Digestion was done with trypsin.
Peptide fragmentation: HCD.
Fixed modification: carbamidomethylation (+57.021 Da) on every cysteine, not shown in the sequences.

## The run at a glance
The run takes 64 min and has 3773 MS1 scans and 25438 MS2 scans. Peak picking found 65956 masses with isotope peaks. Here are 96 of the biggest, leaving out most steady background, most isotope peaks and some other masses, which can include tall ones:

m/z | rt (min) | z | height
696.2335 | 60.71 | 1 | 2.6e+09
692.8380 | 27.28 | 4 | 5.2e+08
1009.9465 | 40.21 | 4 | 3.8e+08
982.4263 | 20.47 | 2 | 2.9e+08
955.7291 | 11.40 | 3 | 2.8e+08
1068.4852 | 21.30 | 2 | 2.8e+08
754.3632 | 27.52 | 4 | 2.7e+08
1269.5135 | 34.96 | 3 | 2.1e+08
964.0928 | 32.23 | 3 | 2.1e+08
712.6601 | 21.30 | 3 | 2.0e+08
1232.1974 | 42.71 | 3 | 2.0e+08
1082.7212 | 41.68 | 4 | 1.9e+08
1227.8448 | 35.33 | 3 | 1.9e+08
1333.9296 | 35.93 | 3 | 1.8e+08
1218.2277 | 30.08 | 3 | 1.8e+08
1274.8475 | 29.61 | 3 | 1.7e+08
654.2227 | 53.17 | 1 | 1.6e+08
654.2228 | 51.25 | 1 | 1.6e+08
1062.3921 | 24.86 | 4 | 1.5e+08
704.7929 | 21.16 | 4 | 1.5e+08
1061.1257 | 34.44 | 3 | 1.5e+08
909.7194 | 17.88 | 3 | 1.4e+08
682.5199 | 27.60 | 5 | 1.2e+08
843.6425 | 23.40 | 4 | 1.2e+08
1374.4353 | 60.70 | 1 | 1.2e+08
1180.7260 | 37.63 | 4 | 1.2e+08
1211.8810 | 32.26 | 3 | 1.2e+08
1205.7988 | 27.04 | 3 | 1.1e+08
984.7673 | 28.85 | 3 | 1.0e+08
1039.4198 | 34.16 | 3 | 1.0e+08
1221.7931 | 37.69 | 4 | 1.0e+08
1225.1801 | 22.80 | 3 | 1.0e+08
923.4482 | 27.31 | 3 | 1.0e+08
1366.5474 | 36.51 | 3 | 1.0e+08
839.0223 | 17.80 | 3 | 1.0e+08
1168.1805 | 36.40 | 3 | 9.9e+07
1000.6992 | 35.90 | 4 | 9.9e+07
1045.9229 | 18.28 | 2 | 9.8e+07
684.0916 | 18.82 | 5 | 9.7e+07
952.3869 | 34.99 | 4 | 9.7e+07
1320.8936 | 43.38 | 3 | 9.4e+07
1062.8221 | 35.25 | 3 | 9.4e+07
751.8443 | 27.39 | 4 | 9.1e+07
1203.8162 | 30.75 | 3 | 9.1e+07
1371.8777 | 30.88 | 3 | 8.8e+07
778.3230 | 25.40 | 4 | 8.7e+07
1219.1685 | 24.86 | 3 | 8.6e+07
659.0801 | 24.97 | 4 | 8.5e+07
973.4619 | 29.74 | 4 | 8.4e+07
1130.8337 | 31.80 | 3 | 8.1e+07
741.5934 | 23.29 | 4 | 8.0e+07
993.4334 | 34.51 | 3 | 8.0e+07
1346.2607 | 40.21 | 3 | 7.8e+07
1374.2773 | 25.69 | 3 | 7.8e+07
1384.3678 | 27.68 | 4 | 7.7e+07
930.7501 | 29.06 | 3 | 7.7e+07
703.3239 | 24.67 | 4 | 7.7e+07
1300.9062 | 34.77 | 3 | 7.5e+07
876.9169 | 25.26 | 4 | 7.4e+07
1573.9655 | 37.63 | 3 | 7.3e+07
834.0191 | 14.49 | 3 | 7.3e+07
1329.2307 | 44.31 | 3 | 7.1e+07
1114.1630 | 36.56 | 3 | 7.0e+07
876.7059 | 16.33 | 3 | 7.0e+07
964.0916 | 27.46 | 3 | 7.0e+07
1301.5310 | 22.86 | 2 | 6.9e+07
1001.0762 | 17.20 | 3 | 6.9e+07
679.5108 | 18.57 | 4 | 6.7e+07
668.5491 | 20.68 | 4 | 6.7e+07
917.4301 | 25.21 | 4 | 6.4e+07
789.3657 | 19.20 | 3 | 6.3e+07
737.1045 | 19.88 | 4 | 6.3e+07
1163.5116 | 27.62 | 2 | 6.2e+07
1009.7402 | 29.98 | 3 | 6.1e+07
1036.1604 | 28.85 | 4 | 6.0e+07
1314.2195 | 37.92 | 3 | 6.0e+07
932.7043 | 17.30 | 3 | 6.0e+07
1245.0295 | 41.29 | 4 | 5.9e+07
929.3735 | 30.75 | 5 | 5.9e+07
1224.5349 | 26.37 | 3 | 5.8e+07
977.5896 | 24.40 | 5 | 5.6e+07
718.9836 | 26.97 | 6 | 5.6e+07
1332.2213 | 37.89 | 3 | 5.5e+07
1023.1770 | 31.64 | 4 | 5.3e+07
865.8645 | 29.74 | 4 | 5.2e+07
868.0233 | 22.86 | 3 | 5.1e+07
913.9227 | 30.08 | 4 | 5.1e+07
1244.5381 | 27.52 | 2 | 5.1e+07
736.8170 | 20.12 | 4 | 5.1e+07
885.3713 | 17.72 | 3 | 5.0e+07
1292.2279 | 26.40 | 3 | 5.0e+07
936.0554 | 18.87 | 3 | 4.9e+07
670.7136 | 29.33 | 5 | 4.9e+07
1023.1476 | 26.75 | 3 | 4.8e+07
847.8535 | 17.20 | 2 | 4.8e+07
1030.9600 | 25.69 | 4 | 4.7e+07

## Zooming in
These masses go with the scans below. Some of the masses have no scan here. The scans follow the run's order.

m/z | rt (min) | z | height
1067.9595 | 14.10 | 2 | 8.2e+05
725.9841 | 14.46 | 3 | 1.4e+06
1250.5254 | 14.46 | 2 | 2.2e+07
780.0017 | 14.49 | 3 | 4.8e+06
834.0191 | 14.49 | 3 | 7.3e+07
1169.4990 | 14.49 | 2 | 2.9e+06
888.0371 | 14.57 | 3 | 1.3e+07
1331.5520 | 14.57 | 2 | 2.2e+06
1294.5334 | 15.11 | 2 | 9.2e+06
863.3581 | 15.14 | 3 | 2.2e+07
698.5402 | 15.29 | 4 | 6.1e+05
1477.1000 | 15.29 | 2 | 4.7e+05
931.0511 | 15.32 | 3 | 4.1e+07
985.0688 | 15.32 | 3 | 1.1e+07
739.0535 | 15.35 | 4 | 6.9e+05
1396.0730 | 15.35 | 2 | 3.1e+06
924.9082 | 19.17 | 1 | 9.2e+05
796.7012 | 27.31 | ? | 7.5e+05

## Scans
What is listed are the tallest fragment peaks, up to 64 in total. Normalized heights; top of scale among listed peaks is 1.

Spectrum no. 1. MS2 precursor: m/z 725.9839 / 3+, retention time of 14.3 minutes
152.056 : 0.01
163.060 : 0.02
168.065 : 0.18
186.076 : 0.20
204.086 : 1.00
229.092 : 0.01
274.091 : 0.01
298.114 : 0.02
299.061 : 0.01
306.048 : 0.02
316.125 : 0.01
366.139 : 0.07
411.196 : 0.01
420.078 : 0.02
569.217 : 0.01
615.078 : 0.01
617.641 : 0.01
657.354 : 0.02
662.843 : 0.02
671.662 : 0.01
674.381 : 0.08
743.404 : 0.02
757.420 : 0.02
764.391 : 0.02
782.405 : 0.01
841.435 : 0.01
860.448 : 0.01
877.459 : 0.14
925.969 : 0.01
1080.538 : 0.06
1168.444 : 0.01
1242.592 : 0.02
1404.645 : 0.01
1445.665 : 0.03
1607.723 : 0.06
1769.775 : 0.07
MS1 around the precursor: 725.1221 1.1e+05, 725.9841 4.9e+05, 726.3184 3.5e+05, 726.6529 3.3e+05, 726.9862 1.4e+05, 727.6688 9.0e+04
First choice: unknown

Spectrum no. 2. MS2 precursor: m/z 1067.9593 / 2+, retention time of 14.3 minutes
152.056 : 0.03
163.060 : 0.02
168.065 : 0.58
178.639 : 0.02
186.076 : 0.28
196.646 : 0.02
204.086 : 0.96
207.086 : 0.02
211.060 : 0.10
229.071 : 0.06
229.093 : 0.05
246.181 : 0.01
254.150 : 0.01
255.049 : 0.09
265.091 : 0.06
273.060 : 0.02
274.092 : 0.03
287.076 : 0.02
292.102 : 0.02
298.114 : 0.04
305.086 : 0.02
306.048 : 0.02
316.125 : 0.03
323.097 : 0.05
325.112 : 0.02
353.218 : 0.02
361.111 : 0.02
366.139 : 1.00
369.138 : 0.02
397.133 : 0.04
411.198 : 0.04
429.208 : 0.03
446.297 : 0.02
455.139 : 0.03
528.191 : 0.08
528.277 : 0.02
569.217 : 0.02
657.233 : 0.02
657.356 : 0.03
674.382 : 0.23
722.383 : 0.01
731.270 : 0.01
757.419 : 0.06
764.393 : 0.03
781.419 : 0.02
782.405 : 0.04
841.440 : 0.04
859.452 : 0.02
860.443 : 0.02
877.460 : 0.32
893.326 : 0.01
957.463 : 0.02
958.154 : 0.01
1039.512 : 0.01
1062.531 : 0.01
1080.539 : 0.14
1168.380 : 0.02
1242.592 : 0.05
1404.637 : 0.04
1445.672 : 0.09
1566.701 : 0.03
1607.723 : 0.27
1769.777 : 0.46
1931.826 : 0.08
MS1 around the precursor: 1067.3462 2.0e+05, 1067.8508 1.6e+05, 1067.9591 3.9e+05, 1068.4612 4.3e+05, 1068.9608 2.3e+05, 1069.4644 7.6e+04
First choice: GGNLSVK plus an N-glycan near 1461 Da; its composition is open
Probability correct: 90%
Labelled peaks: 246.181: y2; 446.297: y4; 229.093: b3; 429.208: b5; 528.277: b6; 411.198: b5-H2O; 168.065: HexNAc-2H2O; 186.076: HexNAc-H2O; 204.086: HexNAc; 366.139: HexHexNAc; 528.191: Hex2HexNAc; 674.382: Y0; 877.460: Y1; 1080.539: Y2; 1242.592: Y3; 1404.637: Y4; 1566.701: Y5

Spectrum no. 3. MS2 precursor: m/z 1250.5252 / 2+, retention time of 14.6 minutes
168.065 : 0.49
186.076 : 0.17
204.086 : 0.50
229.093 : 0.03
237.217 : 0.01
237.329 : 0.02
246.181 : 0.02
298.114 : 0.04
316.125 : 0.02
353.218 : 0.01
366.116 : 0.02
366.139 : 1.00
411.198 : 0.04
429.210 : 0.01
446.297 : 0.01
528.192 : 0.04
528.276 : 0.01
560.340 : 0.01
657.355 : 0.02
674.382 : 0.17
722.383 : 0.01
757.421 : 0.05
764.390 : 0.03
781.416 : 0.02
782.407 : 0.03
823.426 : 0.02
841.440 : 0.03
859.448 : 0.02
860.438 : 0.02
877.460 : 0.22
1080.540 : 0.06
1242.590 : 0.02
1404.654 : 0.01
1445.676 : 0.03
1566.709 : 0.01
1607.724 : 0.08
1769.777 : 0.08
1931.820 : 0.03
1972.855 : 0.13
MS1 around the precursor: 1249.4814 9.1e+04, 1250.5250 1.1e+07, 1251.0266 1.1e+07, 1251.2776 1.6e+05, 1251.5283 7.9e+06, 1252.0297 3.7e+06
First choice: GGN[+1825.6610]LSVK
Probability correct: 90%
Labelled peaks: 246.181: y2; 446.297: y4; 560.340: y5; 229.093: b3; 429.210: b5; 528.276: b6; 411.198: b5-H2O; 168.065: HexNAc-2H2O; 186.076: HexNAc-H2O; 204.086: HexNAc; 366.139: HexHexNAc; 528.192: Hex2HexNAc; 674.382: Y0; 877.460: Y1; 1080.540: Y2; 1242.590: Y3; 1404.654: Y4; 1566.709: Y5

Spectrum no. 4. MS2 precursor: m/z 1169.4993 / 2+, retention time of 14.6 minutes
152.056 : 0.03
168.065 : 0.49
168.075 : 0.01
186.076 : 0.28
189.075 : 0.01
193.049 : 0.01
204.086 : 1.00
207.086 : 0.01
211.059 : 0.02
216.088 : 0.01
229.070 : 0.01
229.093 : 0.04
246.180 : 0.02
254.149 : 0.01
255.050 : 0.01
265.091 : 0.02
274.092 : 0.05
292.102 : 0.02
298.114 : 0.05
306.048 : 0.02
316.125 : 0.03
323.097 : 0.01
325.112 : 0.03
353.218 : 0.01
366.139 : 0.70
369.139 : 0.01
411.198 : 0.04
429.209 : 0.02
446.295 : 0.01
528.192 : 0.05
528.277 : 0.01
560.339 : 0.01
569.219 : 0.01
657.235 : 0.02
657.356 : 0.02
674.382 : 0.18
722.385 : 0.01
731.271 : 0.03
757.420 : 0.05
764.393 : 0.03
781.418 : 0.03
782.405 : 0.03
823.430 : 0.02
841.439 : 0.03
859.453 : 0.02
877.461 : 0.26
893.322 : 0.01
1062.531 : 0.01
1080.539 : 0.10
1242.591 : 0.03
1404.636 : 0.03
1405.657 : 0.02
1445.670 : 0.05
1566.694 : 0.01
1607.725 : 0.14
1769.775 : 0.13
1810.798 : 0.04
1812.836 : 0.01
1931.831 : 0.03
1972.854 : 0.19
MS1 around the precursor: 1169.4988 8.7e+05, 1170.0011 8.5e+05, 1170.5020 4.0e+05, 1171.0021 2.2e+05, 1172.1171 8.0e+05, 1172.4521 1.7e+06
First choice: GGNLSVK, glycosylated (about 1664 Da of glycan, composition uncertain)
Probability correct: 90%
Labelled peaks: 246.180: y2; 446.295: y4; 560.339: y5; 229.093: b3; 429.209: b5; 528.277: b6; 411.198: b5-H2O; 168.065: HexNAc-2H2O; 186.076: HexNAc-H2O; 204.086: HexNAc; 366.139: HexHexNAc; 528.192: Hex2HexNAc; 674.382: Y0; 877.461: Y1; 1080.539: Y2; 1242.591: Y3; 1404.636: Y4; 1566.694: Y5

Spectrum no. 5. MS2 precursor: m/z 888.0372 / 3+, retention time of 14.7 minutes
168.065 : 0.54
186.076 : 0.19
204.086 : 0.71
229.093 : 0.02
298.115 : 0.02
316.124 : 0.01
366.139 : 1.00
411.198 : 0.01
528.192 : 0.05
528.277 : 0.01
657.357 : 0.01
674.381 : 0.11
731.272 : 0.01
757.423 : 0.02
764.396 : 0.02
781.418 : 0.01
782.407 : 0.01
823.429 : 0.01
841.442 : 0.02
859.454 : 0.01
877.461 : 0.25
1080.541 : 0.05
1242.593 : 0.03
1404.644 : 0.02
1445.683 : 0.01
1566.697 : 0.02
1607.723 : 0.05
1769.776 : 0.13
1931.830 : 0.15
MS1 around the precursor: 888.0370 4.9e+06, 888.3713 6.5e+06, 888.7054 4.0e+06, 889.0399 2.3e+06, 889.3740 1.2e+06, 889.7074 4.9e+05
First choice: GGN[+1987.7138]LSVK
Probability correct: 90%
Labelled peaks: 229.093: b3; 528.277: b6; 411.198: b5-H2O; 168.065: HexNAc-2H2O; 186.076: HexNAc-H2O; 204.086: HexNAc; 366.139: HexHexNAc; 528.192: Hex2HexNAc; 674.381: Y0; 877.461: Y1; 1080.541: Y2; 1242.593: Y3; 1404.644: Y4; 1566.697: Y5

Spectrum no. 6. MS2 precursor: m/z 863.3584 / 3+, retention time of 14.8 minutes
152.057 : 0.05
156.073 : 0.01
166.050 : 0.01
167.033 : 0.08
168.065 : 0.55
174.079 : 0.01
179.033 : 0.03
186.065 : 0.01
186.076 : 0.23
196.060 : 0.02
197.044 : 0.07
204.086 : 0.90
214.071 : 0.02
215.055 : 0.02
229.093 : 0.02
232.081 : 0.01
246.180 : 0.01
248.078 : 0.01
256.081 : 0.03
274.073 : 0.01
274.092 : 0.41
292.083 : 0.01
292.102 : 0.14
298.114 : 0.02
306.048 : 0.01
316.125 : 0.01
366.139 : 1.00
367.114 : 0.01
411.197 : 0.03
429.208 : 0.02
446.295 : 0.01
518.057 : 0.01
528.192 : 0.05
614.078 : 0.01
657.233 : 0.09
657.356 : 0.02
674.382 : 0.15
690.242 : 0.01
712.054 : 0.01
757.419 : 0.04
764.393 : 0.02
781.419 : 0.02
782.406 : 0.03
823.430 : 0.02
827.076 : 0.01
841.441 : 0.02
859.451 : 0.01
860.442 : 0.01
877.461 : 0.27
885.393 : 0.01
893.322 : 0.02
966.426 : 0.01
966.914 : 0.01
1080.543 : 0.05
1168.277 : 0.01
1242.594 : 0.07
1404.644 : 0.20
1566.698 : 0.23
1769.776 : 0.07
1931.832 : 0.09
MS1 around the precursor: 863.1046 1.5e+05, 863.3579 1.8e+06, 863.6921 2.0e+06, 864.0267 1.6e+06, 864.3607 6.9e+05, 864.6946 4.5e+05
First choice: GGN[+1913.6770]LSVK
Probability correct: 90%
Labelled peaks: 246.180: y2; 446.295: y4; 229.093: b3; 429.208: b5; 411.197: b5-H2O; 168.065: HexNAc-2H2O; 186.076: HexNAc-H2O; 204.086: HexNAc; 274.092: NeuAc-H2O; 292.102: NeuAc; 366.139: HexHexNAc; 528.192: Hex2HexNAc; 657.233: HexHexNAcNeuAc; 674.382: Y0; 877.461: Y1; 1080.543: Y2; 1242.594: Y3; 1404.644: Y4; 1566.698: Y5

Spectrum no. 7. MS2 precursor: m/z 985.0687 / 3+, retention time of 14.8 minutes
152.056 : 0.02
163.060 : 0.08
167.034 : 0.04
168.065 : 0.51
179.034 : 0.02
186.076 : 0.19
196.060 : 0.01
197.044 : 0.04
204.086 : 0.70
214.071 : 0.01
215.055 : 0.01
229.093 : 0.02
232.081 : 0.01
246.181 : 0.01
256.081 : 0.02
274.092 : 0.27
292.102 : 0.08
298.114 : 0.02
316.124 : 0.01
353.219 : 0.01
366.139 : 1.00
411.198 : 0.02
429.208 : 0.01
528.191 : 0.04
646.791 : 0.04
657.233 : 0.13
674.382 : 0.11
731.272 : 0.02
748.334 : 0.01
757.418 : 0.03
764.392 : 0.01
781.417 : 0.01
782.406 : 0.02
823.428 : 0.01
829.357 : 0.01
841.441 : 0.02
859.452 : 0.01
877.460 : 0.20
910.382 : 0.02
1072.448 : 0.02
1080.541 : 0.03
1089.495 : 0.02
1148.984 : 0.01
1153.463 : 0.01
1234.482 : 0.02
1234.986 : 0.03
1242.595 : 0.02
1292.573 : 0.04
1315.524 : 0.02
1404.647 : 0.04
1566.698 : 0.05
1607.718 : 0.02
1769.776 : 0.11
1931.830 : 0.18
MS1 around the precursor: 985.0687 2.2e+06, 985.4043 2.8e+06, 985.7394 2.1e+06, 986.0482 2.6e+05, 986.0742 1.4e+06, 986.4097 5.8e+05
First choice: GGN[+2278.8092]LSVK
Probability correct: 90%
Labelled peaks: 246.181: y2; 229.093: b3; 429.208: b5; 411.198: b5-H2O; 168.065: HexNAc-2H2O; 186.076: HexNAc-H2O; 204.086: HexNAc; 274.092: NeuAc-H2O; 292.102: NeuAc; 366.139: HexHexNAc; 528.191: Hex2HexNAc; 657.233: HexHexNAcNeuAc; 674.382: Y0; 877.460: Y1; 1080.541: Y2; 1242.595: Y3; 1404.647: Y4; 1566.698: Y5

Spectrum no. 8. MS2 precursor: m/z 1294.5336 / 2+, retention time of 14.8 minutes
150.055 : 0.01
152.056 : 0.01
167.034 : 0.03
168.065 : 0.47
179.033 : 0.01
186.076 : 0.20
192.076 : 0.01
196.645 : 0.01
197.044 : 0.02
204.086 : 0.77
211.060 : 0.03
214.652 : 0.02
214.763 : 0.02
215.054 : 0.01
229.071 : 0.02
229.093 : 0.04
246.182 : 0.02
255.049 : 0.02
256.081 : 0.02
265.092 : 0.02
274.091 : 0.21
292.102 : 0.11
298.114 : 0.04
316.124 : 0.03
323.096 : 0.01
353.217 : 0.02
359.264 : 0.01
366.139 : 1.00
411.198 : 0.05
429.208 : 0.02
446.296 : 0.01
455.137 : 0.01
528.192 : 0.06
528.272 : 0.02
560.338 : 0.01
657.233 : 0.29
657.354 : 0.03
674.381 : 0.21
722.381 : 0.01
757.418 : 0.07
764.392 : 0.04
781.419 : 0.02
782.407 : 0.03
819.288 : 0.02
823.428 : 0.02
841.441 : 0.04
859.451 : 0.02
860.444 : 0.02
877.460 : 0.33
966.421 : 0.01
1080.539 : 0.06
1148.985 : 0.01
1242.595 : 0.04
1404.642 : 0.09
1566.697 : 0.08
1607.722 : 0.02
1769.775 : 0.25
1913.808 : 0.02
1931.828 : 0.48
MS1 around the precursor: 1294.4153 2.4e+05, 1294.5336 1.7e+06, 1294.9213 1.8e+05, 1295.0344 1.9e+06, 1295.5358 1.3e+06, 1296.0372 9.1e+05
First choice: GGN[+1913.6770]LSVK
Probability correct: 90%
Labelled peaks: 246.182: y2; 446.296: y4; 560.338: y5; 229.093: b3; 429.208: b5; 528.272: b6; 411.198: b5-H2O; 168.065: HexNAc-2H2O; 186.076: HexNAc-H2O; 204.086: HexNAc; 274.091: NeuAc-H2O; 292.102: NeuAc; 366.139: HexHexNAc; 528.192: Hex2HexNAc; 657.233: HexHexNAcNeuAc; 674.381: Y0; 877.460: Y1; 1080.539: Y2; 1242.595: Y3; 1404.642: Y4; 1566.697: Y5

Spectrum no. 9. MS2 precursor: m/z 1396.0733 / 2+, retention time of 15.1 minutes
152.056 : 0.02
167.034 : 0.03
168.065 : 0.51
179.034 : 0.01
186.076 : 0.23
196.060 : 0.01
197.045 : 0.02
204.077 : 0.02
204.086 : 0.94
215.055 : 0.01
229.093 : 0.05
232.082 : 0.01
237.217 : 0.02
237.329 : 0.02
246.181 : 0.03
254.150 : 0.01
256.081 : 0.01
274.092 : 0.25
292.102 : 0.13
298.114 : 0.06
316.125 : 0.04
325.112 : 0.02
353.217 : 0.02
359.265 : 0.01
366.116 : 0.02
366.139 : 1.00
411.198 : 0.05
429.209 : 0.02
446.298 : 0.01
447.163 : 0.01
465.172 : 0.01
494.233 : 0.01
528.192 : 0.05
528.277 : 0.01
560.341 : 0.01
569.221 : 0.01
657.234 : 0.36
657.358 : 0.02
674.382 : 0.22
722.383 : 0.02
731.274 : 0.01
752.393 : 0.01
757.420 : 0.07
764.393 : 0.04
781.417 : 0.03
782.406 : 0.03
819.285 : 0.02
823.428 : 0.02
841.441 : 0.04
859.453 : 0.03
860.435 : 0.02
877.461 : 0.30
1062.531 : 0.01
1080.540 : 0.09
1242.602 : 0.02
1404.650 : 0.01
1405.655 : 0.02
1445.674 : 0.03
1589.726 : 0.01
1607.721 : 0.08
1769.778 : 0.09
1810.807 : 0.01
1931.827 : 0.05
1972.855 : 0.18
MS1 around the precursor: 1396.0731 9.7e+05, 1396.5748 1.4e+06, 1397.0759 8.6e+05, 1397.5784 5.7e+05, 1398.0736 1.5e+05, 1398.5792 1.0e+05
First choice: GGN[+2116.7564]LSVK
Probability correct: 90%
Labelled peaks: 246.181: y2; 446.298: y4; 560.341: y5; 229.093: b3; 429.209: b5; 528.277: b6; 411.198: b5-H2O; 168.065: HexNAc-2H2O; 186.076: HexNAc-H2O; 204.086: HexNAc; 274.092: NeuAc-H2O; 292.102: NeuAc; 366.139: HexHexNAc; 528.192: Hex2HexNAc; 657.234: HexHexNAcNeuAc; 674.382: Y0; 877.461: Y1; 1080.540: Y2; 1242.602: Y3; 1404.650: Y4; 1405.655: Y4 13C

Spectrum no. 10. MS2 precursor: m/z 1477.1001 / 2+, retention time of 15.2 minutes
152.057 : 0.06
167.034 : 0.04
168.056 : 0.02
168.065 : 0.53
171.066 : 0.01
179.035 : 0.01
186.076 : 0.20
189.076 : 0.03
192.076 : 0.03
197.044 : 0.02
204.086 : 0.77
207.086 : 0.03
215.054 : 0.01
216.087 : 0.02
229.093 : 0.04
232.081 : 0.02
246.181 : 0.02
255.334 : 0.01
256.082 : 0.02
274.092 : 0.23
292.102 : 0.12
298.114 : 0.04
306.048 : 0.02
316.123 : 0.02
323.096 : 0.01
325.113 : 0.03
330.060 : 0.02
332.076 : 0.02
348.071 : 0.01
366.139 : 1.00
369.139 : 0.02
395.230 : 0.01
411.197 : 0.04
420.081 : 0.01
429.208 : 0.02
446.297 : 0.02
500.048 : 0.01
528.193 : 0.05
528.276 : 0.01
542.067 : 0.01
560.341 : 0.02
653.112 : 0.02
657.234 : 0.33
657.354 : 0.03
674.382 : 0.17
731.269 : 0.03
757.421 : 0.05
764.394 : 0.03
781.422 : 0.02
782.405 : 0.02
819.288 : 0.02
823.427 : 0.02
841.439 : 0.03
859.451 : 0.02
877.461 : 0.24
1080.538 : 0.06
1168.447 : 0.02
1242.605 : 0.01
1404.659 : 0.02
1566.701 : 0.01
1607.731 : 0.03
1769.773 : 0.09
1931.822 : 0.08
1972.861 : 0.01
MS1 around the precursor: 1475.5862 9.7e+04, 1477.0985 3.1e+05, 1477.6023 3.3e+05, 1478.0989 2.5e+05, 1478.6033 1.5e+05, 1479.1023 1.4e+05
First choice: GGN[+2278.8092]LSVK
Probability correct: 90%
Labelled peaks: 246.181: y2; 446.297: y4; 560.341: y5; 229.093: b3; 429.208: b5; 528.276: b6; 411.197: b5-H2O; 168.065: HexNAc-2H2O; 186.076: HexNAc-H2O; 204.086: HexNAc; 274.092: NeuAc-H2O; 292.102: NeuAc; 366.139: HexHexNAc; 528.193: Hex2HexNAc; 657.234: HexHexNAcNeuAc; 674.382: Y0; 877.461: Y1; 1080.538: Y2; 1566.701: Y5

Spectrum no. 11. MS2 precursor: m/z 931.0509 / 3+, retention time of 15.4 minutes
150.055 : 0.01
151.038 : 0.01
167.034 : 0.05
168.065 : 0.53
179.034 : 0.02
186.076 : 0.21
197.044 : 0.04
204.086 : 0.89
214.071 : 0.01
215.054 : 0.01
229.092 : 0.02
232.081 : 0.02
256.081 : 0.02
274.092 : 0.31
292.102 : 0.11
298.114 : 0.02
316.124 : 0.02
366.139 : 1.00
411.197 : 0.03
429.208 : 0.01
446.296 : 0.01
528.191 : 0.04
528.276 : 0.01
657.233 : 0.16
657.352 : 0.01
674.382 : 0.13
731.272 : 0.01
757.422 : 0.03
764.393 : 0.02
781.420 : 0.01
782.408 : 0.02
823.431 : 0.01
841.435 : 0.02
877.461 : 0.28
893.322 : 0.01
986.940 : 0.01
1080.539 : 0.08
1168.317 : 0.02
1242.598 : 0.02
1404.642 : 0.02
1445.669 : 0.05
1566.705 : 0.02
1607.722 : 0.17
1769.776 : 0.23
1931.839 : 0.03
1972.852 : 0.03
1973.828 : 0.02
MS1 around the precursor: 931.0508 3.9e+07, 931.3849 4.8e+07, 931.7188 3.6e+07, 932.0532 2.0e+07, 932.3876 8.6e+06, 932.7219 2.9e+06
First choice: GGN[+2116.7564]LSVK
Probability correct: 90%
Labelled peaks: 446.296: y4; 229.092: b3; 429.208: b5; 528.276: b6; 411.197: b5-H2O; 168.065: HexNAc-2H2O; 186.076: HexNAc-H2O; 204.086: HexNAc; 274.092: NeuAc-H2O; 292.102: NeuAc; 366.139: HexHexNAc; 528.191: Hex2HexNAc; 657.233: HexHexNAcNeuAc; 674.382: Y0; 877.461: Y1; 1080.539: Y2; 1242.598: Y3; 1404.642: Y4; 1566.705: Y5

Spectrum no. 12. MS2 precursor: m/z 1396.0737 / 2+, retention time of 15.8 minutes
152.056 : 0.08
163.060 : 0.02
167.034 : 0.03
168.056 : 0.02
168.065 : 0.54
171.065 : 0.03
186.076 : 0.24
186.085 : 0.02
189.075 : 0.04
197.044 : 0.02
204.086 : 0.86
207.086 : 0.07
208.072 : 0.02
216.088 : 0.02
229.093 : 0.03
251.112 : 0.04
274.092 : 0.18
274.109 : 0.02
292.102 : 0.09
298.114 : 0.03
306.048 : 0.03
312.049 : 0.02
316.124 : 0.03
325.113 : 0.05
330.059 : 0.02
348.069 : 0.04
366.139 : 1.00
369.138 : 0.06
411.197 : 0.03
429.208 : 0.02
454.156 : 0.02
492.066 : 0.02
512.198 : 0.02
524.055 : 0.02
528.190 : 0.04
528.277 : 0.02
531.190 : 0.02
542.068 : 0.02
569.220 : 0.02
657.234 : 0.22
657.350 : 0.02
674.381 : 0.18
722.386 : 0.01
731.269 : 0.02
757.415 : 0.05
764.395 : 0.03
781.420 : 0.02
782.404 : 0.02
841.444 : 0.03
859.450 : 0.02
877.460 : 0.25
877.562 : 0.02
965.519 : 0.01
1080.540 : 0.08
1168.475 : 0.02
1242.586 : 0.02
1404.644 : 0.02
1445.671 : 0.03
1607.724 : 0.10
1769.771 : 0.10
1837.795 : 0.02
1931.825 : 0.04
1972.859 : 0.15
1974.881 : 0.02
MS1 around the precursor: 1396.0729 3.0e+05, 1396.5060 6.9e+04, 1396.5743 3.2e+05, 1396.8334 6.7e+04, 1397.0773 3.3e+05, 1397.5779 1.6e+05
First choice: GGNLSVK carrying about 2117 Da of N-glycan of unsettled composition
Probability correct: 90%
Labelled peaks: 229.093: b3; 429.208: b5; 528.277: b6; 411.197: b5-H2O; 168.065: HexNAc-2H2O; 186.076: HexNAc-H2O; 204.086: HexNAc; 274.092: NeuAc-H2O; 292.102: NeuAc; 366.139: HexHexNAc; 528.190: Hex2HexNAc; 657.234: HexHexNAcNeuAc; 674.381: Y0; 877.460: Y1; 1080.540: Y2; 1242.586: Y3; 1404.644: Y4

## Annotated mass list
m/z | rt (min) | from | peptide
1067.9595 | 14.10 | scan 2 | GGNLSVK with an N-glycan of about 1461 Da, composition not settled
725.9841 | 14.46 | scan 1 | unlabelled
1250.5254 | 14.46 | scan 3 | GGN[+1825.6610]LSVK
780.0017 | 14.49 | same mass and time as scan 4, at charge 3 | GGNLSVK with an N-glycan of about 1664 Da, composition not settled
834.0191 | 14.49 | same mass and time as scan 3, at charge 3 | GGN[+1825.6610]LSVK
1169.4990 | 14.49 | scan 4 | GGNLSVK with an N-glycan of about 1664 Da, composition not settled
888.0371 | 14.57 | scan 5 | GGN[+1987.7138]LSVK
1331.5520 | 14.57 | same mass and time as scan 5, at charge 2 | GGN[+1987.7138]LSVK
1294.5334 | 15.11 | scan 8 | GGN[+1913.6770]LSVK
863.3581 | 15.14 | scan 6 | GGN[+1913.6770]LSVK
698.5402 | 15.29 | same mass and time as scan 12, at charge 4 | GGNLSVK plus an N-glycan near 2117 Da; its composition is open
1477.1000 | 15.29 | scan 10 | GGN[+2278.8092]LSVK
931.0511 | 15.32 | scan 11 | GGN[+2116.7564]LSVK
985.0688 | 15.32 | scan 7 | GGN[+2278.8092]LSVK
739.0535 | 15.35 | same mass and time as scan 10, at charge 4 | GGN[+2278.8092]LSVK
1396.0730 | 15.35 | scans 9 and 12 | GGN[+2116.7564]LSVK
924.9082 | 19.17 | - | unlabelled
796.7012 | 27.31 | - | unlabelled